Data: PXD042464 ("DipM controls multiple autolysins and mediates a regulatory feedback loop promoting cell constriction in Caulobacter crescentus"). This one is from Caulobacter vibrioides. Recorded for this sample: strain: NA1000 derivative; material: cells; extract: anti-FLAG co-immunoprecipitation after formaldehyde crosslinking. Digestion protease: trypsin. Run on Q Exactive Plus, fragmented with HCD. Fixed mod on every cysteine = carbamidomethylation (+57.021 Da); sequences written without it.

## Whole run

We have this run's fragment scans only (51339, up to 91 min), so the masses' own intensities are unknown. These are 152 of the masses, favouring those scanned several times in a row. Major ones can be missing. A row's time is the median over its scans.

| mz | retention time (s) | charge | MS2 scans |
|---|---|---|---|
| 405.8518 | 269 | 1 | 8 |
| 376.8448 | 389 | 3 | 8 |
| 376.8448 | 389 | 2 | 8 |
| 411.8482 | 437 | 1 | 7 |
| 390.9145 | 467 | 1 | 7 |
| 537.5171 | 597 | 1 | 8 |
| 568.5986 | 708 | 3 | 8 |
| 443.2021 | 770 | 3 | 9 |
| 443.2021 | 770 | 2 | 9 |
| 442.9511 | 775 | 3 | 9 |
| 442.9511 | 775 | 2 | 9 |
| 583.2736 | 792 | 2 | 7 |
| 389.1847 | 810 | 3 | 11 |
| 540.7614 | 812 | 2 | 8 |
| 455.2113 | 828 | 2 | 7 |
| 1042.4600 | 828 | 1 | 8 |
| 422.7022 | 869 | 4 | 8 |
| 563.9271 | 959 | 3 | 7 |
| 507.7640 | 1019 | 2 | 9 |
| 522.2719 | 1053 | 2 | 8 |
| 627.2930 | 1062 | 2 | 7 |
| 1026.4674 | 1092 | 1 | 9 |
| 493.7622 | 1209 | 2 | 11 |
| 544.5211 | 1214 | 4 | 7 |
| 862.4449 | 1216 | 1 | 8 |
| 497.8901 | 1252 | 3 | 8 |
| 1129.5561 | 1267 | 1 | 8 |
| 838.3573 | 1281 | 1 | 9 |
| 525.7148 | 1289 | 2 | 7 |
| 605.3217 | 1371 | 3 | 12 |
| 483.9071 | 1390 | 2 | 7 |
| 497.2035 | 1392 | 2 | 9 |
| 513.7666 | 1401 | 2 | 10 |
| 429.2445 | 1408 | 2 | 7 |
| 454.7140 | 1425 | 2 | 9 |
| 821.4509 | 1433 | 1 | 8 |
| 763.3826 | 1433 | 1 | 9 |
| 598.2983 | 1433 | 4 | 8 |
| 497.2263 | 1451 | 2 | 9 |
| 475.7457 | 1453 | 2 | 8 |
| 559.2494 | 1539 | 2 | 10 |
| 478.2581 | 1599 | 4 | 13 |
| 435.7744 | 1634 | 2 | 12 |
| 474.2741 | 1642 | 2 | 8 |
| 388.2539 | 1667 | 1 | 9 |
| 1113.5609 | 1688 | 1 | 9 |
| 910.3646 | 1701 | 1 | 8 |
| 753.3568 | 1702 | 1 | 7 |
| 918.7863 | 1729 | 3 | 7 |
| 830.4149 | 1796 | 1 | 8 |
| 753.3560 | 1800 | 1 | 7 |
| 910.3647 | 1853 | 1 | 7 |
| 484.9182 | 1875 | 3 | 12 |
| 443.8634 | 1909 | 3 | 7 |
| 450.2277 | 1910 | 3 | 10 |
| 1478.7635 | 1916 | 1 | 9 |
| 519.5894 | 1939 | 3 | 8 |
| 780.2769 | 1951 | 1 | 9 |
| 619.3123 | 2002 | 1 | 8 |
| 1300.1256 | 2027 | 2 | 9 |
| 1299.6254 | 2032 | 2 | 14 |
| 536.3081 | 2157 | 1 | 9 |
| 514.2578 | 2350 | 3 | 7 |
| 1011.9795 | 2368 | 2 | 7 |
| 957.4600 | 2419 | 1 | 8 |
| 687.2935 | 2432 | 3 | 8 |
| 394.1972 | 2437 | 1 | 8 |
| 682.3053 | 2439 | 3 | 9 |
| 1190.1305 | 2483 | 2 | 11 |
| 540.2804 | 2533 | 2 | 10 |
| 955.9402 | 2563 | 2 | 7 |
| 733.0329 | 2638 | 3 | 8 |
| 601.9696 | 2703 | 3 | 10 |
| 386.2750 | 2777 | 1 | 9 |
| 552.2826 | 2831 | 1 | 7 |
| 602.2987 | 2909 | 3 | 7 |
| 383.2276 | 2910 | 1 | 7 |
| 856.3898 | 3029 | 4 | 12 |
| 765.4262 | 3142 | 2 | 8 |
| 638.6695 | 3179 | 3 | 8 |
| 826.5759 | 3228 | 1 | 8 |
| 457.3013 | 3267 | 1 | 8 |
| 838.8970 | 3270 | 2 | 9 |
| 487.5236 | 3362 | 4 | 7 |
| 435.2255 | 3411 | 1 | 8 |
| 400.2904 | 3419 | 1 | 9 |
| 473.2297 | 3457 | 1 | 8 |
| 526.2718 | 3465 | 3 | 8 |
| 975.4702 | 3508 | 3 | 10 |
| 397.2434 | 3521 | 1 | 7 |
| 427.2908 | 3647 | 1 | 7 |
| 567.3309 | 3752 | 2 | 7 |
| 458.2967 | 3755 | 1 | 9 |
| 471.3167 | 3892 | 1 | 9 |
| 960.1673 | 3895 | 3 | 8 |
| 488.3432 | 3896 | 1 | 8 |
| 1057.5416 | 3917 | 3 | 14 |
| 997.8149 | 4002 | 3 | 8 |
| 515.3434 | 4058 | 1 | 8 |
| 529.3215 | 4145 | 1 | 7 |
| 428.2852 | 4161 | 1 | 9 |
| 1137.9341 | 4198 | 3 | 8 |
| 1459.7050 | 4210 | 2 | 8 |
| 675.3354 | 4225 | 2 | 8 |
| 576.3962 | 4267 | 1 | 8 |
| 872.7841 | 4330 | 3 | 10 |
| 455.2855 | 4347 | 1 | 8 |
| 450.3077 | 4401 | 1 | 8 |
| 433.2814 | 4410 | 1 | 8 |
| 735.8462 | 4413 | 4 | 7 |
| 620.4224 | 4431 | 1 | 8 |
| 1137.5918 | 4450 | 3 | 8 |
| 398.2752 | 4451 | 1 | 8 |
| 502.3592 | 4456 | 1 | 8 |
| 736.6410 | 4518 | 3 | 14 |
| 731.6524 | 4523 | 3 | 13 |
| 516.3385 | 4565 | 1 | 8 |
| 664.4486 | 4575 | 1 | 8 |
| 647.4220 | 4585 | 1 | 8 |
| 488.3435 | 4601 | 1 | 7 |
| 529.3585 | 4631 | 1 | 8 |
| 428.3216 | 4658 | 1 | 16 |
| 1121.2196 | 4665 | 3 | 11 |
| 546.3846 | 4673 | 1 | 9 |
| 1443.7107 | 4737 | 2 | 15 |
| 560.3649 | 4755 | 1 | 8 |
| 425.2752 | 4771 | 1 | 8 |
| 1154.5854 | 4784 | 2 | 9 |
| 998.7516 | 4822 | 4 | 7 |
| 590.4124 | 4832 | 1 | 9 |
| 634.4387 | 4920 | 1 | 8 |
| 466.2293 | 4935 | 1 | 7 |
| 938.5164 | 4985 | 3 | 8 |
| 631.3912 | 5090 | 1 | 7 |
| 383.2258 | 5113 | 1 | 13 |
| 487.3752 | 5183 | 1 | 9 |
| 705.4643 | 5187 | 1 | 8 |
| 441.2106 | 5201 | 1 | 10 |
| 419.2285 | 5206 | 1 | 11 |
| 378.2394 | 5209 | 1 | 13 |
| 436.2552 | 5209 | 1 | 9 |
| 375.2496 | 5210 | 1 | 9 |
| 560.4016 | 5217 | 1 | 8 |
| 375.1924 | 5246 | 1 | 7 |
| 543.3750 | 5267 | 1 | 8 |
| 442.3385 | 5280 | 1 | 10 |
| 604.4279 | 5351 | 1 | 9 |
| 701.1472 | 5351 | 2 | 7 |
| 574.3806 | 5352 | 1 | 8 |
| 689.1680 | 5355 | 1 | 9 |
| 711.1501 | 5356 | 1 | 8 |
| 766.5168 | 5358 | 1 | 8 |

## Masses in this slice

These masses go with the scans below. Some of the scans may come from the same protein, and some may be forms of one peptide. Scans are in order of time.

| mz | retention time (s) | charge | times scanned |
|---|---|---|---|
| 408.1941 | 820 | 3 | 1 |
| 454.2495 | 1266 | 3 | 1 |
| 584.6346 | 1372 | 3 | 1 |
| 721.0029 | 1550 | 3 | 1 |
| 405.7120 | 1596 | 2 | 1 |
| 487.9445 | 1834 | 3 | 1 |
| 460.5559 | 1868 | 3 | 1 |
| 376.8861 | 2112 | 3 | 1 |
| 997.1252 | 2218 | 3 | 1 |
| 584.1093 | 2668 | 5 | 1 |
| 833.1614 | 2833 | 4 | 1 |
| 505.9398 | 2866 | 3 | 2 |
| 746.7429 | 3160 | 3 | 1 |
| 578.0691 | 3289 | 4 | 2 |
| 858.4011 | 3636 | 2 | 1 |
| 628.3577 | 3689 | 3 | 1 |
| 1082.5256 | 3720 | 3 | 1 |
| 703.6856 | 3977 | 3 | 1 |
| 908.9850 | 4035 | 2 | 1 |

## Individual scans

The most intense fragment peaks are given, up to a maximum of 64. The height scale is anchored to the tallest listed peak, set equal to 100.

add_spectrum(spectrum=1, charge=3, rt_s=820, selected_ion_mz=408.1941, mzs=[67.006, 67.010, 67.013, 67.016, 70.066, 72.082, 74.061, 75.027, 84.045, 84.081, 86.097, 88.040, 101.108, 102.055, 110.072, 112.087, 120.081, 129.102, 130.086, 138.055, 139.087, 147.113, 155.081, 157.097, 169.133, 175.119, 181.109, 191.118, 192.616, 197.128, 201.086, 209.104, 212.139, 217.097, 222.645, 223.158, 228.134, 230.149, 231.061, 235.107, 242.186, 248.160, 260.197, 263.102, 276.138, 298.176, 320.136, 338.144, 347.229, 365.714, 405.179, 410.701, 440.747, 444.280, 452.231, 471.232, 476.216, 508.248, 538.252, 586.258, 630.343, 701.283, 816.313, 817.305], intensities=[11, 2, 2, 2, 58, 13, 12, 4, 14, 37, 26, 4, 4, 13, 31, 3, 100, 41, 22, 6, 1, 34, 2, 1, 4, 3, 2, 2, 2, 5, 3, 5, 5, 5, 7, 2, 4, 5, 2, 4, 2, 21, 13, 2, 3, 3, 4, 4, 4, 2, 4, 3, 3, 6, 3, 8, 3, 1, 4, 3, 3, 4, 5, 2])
Fragment ions: 147.113 = y1 +K, 74.061 = y1(2+), 260.197 = y2 +L, 365.714 = y6(2+), 538.252 = y9(2+) +DDD, 263.102 = b2 +FD, 129.102 = y1-H2O, 130.086 = y1-NH3, 242.186 = y2-H2O, 235.107 = a2, 471.232 = internal DQRA, 84.045 = imm(Q-NH3), 84.081 = imm(K-NH3), 86.097 = imm(L/I), 88.040 = imm(D), 101.108 = imm(K), 112.087 = imm(R-NH3), 120.081 = imm(F)
Putative peptide: FDDDQRADLK
How sure: 98%
From: Cytochrome c family protein (CCNA_03065, A0A0H3CC63)
Probably co-isolated: M[+15.9949]KEAAEAHLGEPVTK, 4+, precursor 407.46. Ions: 248.160 = y2, 276.138 = b2, 347.229 = y3, 405.179 = b3, 444.280 = y4, 476.216 = b4, 630.343 = y6

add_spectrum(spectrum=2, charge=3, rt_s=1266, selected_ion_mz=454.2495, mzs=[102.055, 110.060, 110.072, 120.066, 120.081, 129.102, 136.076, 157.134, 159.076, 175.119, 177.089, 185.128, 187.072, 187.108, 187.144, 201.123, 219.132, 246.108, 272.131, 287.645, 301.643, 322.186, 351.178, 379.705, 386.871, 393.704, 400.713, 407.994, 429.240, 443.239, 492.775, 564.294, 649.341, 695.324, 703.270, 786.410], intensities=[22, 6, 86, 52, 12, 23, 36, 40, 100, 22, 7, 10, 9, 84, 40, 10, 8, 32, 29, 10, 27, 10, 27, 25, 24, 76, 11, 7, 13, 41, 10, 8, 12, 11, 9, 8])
Fragment ions: 120.066 = y1 +T, 177.089 = y2 +G, 185.128 = b2 +AL, 322.186 = b3 +H, 649.341 = b7, 786.410 = b8 +H, 393.704 = b8(2+), 443.239 = b9(2+) +V, 492.775 = b10(2+) +V, 102.055 = y1-H2O, 159.076 = y2-H2O, 246.108 = y3-H2O, 157.134 = a2, 201.123 = internal LS, 110.072 = imm(H)
Putative peptide: ALHAQGAHVVLSGT
How sure: 99%
From: 3-oxoacyl-[acyl-carrier-protein] reductase (CCNA_01747, A0A0H3C8Q3)

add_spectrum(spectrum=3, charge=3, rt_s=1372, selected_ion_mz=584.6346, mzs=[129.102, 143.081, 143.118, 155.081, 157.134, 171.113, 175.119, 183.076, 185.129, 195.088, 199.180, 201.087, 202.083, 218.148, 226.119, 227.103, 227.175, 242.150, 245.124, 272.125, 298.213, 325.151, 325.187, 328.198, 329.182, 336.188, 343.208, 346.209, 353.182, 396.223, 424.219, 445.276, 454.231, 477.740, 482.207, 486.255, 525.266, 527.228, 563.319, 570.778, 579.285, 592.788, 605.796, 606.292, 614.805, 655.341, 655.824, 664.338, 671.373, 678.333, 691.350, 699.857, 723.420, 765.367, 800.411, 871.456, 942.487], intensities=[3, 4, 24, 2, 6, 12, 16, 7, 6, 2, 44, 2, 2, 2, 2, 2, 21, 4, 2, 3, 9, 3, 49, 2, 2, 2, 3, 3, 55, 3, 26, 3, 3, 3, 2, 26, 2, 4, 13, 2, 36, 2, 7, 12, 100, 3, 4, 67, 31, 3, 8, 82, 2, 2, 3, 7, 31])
Fragment ions: -
Putative peptide: no peptide assigned

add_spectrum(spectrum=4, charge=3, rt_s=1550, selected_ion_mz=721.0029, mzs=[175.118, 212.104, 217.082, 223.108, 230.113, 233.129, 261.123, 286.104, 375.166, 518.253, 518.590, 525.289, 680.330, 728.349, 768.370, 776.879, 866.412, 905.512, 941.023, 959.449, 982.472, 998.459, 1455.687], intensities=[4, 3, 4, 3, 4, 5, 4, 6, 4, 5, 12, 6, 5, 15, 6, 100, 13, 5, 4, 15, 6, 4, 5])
Fragment ions: 175.118 = y1 +R, 525.289 = y5, 982.472 = y9, 1455.687 = y13, 728.349 = y13(2+), 776.879 = y14(2+) +P, 230.113 = b3 +AAS, 768.370 = y14-NH3(2+), 212.104 = b3-H2O, 217.082 = internal SE, 233.129 = internal YP-CO, 261.123 = internal YP, 375.166 = internal PYN
Putative peptide: AASESYPPYNVEQAEHGGVR
How sure: 90%
From: Small heat shock protein (CCNA_03706, A0A0H3CE27)

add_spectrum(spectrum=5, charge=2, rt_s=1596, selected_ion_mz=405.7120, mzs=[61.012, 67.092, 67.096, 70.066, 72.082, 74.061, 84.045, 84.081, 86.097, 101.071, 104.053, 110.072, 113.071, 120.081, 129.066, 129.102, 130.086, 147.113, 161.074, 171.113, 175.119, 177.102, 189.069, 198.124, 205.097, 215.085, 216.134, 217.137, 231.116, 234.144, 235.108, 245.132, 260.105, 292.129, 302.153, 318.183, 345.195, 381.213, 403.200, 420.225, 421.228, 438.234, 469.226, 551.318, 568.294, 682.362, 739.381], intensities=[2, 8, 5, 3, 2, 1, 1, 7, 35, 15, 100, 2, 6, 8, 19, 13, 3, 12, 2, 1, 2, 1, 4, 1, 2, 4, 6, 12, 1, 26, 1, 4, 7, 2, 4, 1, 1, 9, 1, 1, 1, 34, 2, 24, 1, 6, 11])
Fragment ions: 147.113 = y1 +K, 234.144 = y2 +S, 381.213 = y3 +F, 438.234 = y4 +G, 551.318 = y5 +I, 682.362 = y6 +M, 739.381 = y7 +G, 129.066 = b2 +AG, 260.105 = b3 +M, 129.102 = y1-H2O, 130.086 = y1-NH3, 216.134 = y2-H2O, 420.225 = y4-H2O, 101.071 = a2, 161.074 = internal GM-CO, 171.113 = internal IG, 177.102 = internal GF-CO, 189.069 = internal GM, 205.097 = internal GF, 217.137 = internal MI-CO, 235.108 = internal FS, 245.132 = internal MI, 292.129 = internal GFS, 302.153 = internal GMI, 318.183 = internal IGF, 84.081 = imm(K-NH3), 86.097 = imm(L/I), 104.053 = imm(M), 120.081 = imm(F)
Putative peptide: AGMIGFSK
How sure: 99%
From: 3-oxoacyl-[acyl-carrier-protein] reductase (CCNA_01747, A0A0H3C8Q3)

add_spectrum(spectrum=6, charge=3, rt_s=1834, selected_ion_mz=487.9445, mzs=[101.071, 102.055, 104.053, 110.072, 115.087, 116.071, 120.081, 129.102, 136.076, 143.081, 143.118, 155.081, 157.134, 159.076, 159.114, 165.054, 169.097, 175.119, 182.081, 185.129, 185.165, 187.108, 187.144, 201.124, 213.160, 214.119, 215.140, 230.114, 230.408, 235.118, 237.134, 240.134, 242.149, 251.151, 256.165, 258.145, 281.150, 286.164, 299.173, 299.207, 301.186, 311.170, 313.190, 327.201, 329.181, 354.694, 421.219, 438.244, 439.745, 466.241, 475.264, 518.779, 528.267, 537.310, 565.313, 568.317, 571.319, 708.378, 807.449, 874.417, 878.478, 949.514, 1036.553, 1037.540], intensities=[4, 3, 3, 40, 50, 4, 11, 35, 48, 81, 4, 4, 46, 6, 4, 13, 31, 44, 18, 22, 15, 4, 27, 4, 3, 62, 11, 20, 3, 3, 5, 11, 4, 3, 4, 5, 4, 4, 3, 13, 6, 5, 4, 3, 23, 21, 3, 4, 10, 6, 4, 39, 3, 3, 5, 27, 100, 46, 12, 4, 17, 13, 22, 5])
Fragment ions: 175.119 = y1 +R, 571.319 = y5, 286.164 = y5(2+), 708.378 = y6 +H, 354.694 = y6(2+), 807.449 = y7 +V, 878.478 = y8 +A, 439.745 = y8(2+), 949.514 = y9 +A, 475.264 = y9(2+), 1036.553 = y10 +S, 518.779 = y10(2+), 568.317 = y11(2+) +V, 143.081 = b2 +AA, 214.119 = b3 +A, 327.201 = b4 +I, 115.087 = a2, 299.207 = a4, 157.134 = internal AI-CO, 159.076 = internal SA, 159.114 = internal VS-CO, 169.097 = internal PA, 185.129 = internal AI, 185.165 = internal IV-CO, 187.108 = internal VS, 213.160 = internal IV, 230.114 = internal SAA, 235.118 = internal HP, 237.134 = internal VH, 240.134 = internal VSA-H2O, 242.149 = internal AAV, 256.165 = internal AAI, 258.145 = internal VSA, 329.181 = internal VSAA, 110.072 = imm(H)
Putative peptide: AAAIVSAAVHPALDR
How sure: 99%
From: DUF885 domain-containing protein (CCNA_02093, A0A0H3C9R8)

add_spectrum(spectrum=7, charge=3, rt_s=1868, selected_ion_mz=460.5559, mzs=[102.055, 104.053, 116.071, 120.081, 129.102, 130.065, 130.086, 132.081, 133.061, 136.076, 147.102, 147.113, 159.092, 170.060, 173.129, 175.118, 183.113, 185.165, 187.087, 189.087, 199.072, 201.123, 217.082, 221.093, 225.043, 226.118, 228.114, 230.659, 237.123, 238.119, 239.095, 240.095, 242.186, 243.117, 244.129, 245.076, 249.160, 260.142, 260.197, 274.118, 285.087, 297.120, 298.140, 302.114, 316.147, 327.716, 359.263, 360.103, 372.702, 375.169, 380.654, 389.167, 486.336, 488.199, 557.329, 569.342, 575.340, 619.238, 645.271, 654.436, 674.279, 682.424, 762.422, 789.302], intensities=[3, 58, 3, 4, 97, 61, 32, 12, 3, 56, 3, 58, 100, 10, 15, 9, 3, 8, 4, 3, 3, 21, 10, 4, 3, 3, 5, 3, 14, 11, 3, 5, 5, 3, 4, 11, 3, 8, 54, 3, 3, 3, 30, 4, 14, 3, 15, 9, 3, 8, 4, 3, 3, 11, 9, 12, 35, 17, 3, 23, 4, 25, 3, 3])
Fragment ions: 147.113 = y1 +K, 260.197 = y2 +I, 359.263 = y3 +V, 230.659 = y4(2+) +T, 575.340 = y5 +D, 260.142 = b2 +MK, 375.169 = b3 +D, 619.238 = b5 +ED, 129.102 = y1-H2O, 130.086 = y1-NH3, 242.186 = y2-H2O, 557.329 = y5-H2O, 372.702 = y6-NH3(2+), 243.117 = b2-NH3, 173.129 = internal TV-CO, 183.113 = internal TV-H2O, 189.087 = internal DT-CO, 199.072 = internal DT-H2O, 201.123 = internal TV, 217.082 = internal DT, 244.129 = internal KD, 245.076 = internal DE, 274.118 = internal DW-CO, 298.140 = internal DTV-H2O, 302.114 = internal DW, 316.147 = internal DTV, 360.103 = internal DED, 488.199 = internal KDED, 102.055 = imm(E), 104.053 = imm(M), 159.092 = imm(W)
Putative peptide: MKDEDWDTVIK
How sure: 99%
From: 3-oxoacyl-[acyl-carrier-protein] reductase (CCNA_01747, A0A0H3C8Q3)

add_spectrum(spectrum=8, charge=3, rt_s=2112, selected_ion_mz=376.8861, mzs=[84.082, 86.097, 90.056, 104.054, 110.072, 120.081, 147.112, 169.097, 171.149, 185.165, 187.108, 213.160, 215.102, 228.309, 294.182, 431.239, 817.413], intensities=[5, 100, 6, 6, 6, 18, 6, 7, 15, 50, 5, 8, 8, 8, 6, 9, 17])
Fragment ions: 147.112 = y1 +K, 294.182 = y2 +F, 431.239 = y3 +H, 817.413 = y7, 213.160 = b2 +LV, 185.165 = a2, 187.108 = internal VD-CO, 215.102 = internal VD, 84.082 = imm(K-NH3), 86.097 = imm(L/I), 110.072 = imm(H), 120.081 = imm(F)
Putative peptide: LVVDTGLHFK
How sure: 99%
From: DUF885 domain-containing protein (CCNA_02093, A0A0H3C9R8)

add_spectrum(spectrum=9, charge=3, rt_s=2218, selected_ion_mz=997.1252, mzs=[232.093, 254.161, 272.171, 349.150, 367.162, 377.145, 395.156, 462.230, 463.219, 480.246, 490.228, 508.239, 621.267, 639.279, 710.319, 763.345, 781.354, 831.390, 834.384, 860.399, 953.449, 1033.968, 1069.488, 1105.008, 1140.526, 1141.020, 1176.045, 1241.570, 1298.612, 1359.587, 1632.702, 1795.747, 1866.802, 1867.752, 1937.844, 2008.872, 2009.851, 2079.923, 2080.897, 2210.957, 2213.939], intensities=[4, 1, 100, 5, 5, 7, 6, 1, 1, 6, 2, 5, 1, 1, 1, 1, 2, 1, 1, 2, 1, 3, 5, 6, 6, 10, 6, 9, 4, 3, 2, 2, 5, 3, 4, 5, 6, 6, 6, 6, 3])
Fragment ions: 272.171 = y2 +PR, 1069.488 = y19(2+), 1105.008 = y20(2+) +A, 781.354 = b8, 254.161 = y2-H2O, 763.345 = b8-H2O, 834.384 = b9-H2O
Putative peptide: [-17.0265]-QDVAMPVGAPMCDYQALISAPGVTM[+15.9949]DPR
How sure: 30%
Alternative assignments: [-17.0265]-QDVAMPVGAPM[+15.9949]CDYQALISAPGVTMDPR (prob. 30%)
From: GNAT-family holdfast biogenesis protein HfsK (hfsK, A0A0H3CE47), if the peptide is right

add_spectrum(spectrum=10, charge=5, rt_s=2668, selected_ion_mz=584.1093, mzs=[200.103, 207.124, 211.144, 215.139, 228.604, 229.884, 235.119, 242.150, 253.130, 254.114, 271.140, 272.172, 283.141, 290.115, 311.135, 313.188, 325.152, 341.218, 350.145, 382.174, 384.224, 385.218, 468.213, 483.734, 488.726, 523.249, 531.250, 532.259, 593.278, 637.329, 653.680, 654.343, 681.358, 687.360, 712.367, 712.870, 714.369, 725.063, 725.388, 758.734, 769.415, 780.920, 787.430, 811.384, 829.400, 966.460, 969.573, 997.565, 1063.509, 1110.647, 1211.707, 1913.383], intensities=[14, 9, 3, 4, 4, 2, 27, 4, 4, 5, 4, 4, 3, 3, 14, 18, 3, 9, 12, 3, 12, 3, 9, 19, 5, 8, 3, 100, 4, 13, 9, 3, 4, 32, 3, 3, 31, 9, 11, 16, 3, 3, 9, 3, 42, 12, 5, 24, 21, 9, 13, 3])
Fragment ions: 341.218 = y3 +PPK, 714.369 = y6 +GCR, 829.400 = y7 +N[+0.9840], 966.460 = y8 +H, 483.734 = y8(2+), 1063.509 = y9 +P, 532.259 = y9(2+), 637.329 = y11(2+) +PI, 653.680 = y17(3+), 687.360 = y18(3+) +T, 725.063 = y19(3+) +I, 758.734 = y20(3+) +T, 313.188 = b3 +ALQ, 384.224 = b4 +A, 200.103 = internal QA, 207.124 = internal PH-CO, 211.144 = internal PI, 215.139 = internal TI, 235.119 = internal PH, 242.150 = internal LQ, 271.140 = internal QAA, 290.115 = internal GMT, 350.145 = internal PHN[+0.9840], 385.218 = internal IRD
Putative peptide: ALQAAGMTITTIRDVTPIPHN[+0.9840]GCRPPK
How sure: 90%
From: Small ribosomal subunit protein uS11 (rpsK, B8H4F7)

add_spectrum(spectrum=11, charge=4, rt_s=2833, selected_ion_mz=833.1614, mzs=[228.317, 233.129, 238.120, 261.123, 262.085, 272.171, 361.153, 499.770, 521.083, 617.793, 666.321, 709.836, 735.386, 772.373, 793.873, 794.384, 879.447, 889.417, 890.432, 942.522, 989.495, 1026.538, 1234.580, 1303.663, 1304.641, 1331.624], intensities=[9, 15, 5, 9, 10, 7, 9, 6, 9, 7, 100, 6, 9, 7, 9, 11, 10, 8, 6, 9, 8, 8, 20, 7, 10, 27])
Fragment ions: 272.171 = y2 +PR, 735.386 = y6, 879.447 = y8 +GS, 1234.580 = y11 +PEE, 617.793 = y11(2+), 1331.624 = y12 +P, 666.321 = y12(2+), 709.836 = y13(2+) +S, 793.873 = y15(2+) +PA, 261.123 = b2 +YP, 1026.538 = b9, 772.373 = b14(2+), 233.129 = a2
Putative peptide: YPPGRLDQVLSEGMLSPASPPEEGSPQTHPR
How sure: 90%
From: Cytochrome c family protein (CCNA_03065, A0A0H3CC63)

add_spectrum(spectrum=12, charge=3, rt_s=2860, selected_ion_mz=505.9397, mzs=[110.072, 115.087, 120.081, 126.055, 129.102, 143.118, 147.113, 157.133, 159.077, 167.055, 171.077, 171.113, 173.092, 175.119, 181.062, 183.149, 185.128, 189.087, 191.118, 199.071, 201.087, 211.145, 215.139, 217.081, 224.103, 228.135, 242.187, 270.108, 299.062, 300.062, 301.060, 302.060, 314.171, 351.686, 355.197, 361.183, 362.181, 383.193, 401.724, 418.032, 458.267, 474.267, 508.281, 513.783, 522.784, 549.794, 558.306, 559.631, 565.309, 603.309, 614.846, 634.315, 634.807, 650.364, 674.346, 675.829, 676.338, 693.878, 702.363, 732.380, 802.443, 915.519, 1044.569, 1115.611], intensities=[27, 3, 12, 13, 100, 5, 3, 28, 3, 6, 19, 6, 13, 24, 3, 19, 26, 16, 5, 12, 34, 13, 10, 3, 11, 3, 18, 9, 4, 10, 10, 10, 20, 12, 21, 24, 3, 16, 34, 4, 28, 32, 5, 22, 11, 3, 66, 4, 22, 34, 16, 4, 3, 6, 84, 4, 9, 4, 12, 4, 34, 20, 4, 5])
Fragment ions: 175.119 = y1 +R, 361.183 = y3 +GE, 474.267 = y4 +L, 603.309 = y5 +E, 674.346 = y6 +A, 802.443 = y7 +K, 401.724 = y7(2+), 915.519 = y8 +L, 458.267 = y8(2+), 1044.569 = y9 +E, 522.784 = y9(2+), 1115.611 = y10 +A, 558.306 = y10(2+), 614.846 = y11(2+) +L, 650.364 = y12(2+) +A, 693.878 = y13(2+) +S, 217.081 = b2 +ES, 513.783 = y9-H2O(2+), 549.794 = y10-NH3(2+), 199.071 = b2-H2O, 270.108 = b3-H2O, 383.193 = b4-H2O, 189.087 = a2, 143.118 = internal LG-CO, 157.133 = internal AL-CO, 159.077 = internal SA, 171.113 = internal LG, 173.092 = internal AE-CO, 185.128 = internal AL, 201.087 = internal AE, 242.187 = internal LK, 314.171 = internal LAE
Putative peptide: ESALAELKAELGER
How sure: 99%
From: 3-oxoacyl-[acyl-carrier-protein] reductase (CCNA_01747, A0A0H3C8Q3)

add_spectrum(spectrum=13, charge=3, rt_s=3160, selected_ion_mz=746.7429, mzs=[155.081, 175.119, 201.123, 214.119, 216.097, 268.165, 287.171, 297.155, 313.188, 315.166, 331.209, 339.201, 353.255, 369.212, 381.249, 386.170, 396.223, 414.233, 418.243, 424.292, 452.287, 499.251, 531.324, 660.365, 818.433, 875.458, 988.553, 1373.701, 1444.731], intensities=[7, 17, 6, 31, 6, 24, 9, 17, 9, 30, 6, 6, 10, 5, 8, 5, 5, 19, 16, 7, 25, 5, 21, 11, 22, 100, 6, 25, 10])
Fragment ions: 175.119 = y1 +R, 331.209 = y3 +GV, 418.243 = y4 +S, 531.324 = y5 +I, 660.365 = y6 +E, 818.433 = y8 +AS, 875.458 = y9 +G, 988.553 = y10 +L, 1373.701 = y14, 1444.731 = y15 +A, 214.119 = b3 +GGV, 313.188 = b4 +V, 414.233 = b5 +T, 396.223 = b5-H2O, 155.081 = internal PG, 201.123 = internal VT, 216.097 = internal GAS, 268.165 = internal PGL, 297.155 = internal SNL-H2O, 315.166 = internal SNL, 369.212 = internal TPGL, 381.249 = internal PGLI, 386.170 = internal PSSN, 452.287 = internal PGLIA, 499.251 = internal PSSNL
Putative peptide: GGVVTPGLIAPSSNLGASEISGVR
How sure: 99%
From: Imidazolonepropionase related amidohydrolase (CCNA_02051, A0A0H3C8U8)

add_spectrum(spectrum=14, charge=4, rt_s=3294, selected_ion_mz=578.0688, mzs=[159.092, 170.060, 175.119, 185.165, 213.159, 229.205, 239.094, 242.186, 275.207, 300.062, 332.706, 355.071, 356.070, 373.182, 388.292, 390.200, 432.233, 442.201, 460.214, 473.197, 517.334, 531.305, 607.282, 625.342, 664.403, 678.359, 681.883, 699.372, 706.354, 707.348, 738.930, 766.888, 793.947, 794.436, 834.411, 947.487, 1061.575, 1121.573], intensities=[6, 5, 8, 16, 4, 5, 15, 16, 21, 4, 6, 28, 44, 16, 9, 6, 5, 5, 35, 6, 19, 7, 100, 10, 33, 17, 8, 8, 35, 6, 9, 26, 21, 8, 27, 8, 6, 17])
Fragment ions: -
Putative peptide: no confident match

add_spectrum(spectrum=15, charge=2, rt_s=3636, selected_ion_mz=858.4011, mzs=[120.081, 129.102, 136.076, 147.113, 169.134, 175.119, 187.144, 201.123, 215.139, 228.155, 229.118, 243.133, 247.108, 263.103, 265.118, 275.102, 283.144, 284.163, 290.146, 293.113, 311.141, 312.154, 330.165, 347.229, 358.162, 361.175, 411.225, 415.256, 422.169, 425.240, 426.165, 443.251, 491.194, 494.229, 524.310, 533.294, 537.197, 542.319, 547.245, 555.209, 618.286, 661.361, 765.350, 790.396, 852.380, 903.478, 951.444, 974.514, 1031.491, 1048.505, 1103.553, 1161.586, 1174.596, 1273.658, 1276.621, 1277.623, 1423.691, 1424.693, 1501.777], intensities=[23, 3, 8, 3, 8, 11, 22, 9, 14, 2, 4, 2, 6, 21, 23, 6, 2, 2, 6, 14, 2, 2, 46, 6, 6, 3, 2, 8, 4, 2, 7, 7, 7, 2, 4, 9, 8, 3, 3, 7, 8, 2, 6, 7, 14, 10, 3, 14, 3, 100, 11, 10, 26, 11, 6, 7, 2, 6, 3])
Fragment ions: 175.119 = y1 +R, 290.146 = y2 +D, 547.245 = y5 +AGE, 618.286 = y6 +A, 852.380 = y8 +SF, 1048.505 = y10 +PV, 1161.586 = y11 +L, 1276.621 = y12 +D, 1423.691 = y13 +F, 293.113 = b2 +EY, 555.209 = b4 +FD, 765.350 = b6 +LP, 951.444 = b8 +VS, 1031.491 = y10-NH3, 275.102 = b2-H2O, 422.169 = b3-H2O, 537.197 = b4-H2O, 265.118 = a2, 201.123 = internal DL-CO, 229.118 = internal DL, 263.103 = internal FD, 283.144 = internal YF-CO, 284.163 = internal PVS, 311.141 = internal YF, 425.240 = internal DLPV, 426.165 = internal YFD, 120.081 = imm(F), 136.076 = imm(Y), 1277.623 = y12 13C
Putative peptide: EYFDLPVSFAAGEDR
How sure: 99%
From: Tat pathway signal sequence domain protein (CCNA_03909, A0A0H3ID02)
Probably co-isolated: TLDLVAEALEQGETVK, 2+, precursor 858.46. Ions: 147.113 = y1, 215.139 = b2, 330.165 = b3, 347.229 = y3, 443.251 = b4, 533.294 = y5, 542.319 = b5, 790.396 = y7, 903.478 = y8, 974.514 = y9, 1103.553 = y10, 1174.596 = y11, 1273.658 = y12, 1501.777 = y14

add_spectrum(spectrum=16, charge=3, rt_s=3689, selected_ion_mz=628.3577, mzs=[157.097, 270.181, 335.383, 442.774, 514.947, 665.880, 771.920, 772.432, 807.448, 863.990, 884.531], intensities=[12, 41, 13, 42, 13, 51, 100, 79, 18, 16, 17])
Fragment ions: 884.531 = y8, 442.774 = y8(2+), 665.880 = y12(2+), 771.920 = y14(2+) +PD, 807.448 = y15(2+) +A, 863.990 = y16(2+) +L, 157.097 = b2 +GV, 270.181 = b3 +L
Putative peptide: GVLAPDFALDAGLAQLRR
How sure: 90%
From: DUF885 domain-containing protein (CCNA_02093, A0A0H3C9R8)

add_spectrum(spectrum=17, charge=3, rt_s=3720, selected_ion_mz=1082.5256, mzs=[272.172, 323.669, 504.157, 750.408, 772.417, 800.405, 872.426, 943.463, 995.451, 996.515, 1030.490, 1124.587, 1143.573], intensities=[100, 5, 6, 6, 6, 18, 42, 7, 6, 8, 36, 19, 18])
Fragment ions: 272.172 = y2 +PR, 872.426 = y8, 943.463 = y9 +A, 1030.490 = y10 +S, 1143.573 = y11 +I, 800.405 = b7, 996.515 = b9 +PV, 1124.587 = b11 +GA, 995.451 = b18(2+), 504.157 = internal PMCD
Putative peptide: VRQDVAMPVGAPMCDYQALISAPGVTMDPR
How sure: 90%
From: GNAT-family holdfast biogenesis protein HfsK (hfsK, A0A0H3CE47)

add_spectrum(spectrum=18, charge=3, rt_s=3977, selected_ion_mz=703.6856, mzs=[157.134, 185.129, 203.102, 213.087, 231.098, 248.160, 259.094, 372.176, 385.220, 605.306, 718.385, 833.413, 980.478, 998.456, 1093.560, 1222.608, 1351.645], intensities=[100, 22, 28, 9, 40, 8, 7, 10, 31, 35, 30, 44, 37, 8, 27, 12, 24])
Fragment ions: 248.160 = y2 +TK, 385.220 = y3 +H, 605.306 = y5 +GY, 718.385 = y6 +L, 833.413 = y7 +D, 980.478 = y8 +F, 1093.560 = y9 +L, 1222.608 = y10 +E, 1351.645 = y11 +E, 185.129 = b2 +AL, 998.456 = b9-H2O, 157.134 = a2, 203.102 = internal TE-CO, 213.087 = internal TE-H2O, 231.098 = internal TE, 259.094 = internal EE, 372.176 = internal ELE
Putative peptide: ALTETELEELFDLGYHTK
How sure: 99%
From: Adenylosuccinate lyase (CCNA_02572, A0A0H3CCG5)

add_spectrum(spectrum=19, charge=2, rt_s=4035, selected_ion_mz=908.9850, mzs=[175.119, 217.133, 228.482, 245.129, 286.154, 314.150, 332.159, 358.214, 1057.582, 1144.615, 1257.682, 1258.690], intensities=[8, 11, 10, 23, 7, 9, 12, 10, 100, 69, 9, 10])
Fragment ions: 175.119 = y1 +R, 1057.582 = y9, 1144.615 = y10 +S, 1257.682 = y11 +L, 217.133 = internal PF-CO, 245.129 = internal PF, 314.150 = internal SPF-H2O, 332.159 = internal SPF, 358.214 = internal PFL, 1258.690 = y11 13C
Putative peptide: LDSPFLSPQWTLSVAR
How sure: 90%
From: GNAT-family holdfast biogenesis protein HfsK (hfsK, A0A0H3CE47)

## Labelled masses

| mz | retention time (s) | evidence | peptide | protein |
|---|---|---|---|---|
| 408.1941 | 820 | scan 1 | FDDDQRADLK | Cytochrome c family protein (A0A0H3CC63) |
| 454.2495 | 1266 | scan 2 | ALHAQGAHVVLSGT | 3-oxoacyl-[acyl-carrier-protein] reductase (A0A0H3C8Q3) |
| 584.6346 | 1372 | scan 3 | unassigned | - |
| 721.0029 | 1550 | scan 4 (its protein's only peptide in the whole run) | AASESYPPYNVEQAEHGGVR | Small heat shock protein (A0A0H3CE27) (rests on one peptide) |
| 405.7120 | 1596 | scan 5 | AGMIGFSK | 3-oxoacyl-[acyl-carrier-protein] reductase (A0A0H3C8Q3) |
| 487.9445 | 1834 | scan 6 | AAAIVSAAVHPALDR | DUF885 domain-containing protein (A0A0H3C9R8) |
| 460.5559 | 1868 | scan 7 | MKDEDWDTVIK | 3-oxoacyl-[acyl-carrier-protein] reductase (A0A0H3C8Q3) |
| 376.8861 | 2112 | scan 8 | LVVDTGLHFK | DUF885 domain-containing protein (A0A0H3C9R8) |
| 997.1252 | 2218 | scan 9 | [-17.0265]-QDVAMPVGAPMCDYQALISAPGVTM[+15.9949]DPR (only a guess) | hfsK, if the peptide is right |
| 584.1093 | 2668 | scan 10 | ALQAAGMTITTIRDVTPIPHN[+0.9840]GCRPPK | rpsK |
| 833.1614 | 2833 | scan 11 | YPPGRLDQVLSEGMLSPASPPEEGSPQTHPR | Cytochrome c family protein (A0A0H3CC63) |
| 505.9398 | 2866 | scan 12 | ESALAELKAELGER | 3-oxoacyl-[acyl-carrier-protein] reductase (A0A0H3C8Q3) |
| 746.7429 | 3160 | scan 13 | GGVVTPGLIAPSSNLGASEISGVR | Imidazolonepropionase related amidohydrolase (A0A0H3C8U8) |
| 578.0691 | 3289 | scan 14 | unassigned | - |
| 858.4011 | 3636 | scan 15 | EYFDLPVSFAAGEDR | Tat pathway signal sequence domain protein (A0A0H3ID02) |
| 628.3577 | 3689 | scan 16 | GVLAPDFALDAGLAQLRR | DUF885 domain-containing protein (A0A0H3C9R8) |
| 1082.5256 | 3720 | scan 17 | VRQDVAMPVGAPMCDYQALISAPGVTMDPR | hfsK |
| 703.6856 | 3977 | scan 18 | ALTETELEELFDLGYHTK | Adenylosuccinate lyase (A0A0H3CCG5) |
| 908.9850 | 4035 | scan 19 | LDSPFLSPQWTLSVAR | hfsK |

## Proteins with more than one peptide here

- Scans 1 and 11: 2 peptides of Cytochrome c family protein (CCNA_03065, A0A0H3CC63). These scans cover residues 70-100 and 106-115 of its 124 residues.
- Scans 2, 5, 7 and 12: 4 peptides of 3-oxoacyl-[acyl-carrier-protein] reductase (CCNA_01747, A0A0H3C8Q3). These scans cover residues 25-38, 40-53, 100-110 and 158-165 of its 246 residues.
- Scans 6, 8 and 16: 3 peptides of DUF885 domain-containing protein (CCNA_02093, A0A0H3C9R8). These scans cover residues 204-221, 253-267 and 516-525 of its 615 residues.
- Scans 17 and 19: 2 peptides of GNAT-family holdfast biogenesis protein HfsK (hfsK, A0A0H3CE47). These scans cover residues 29-44 and 73-102 of its 361 residues. Scan 9 may belong here too.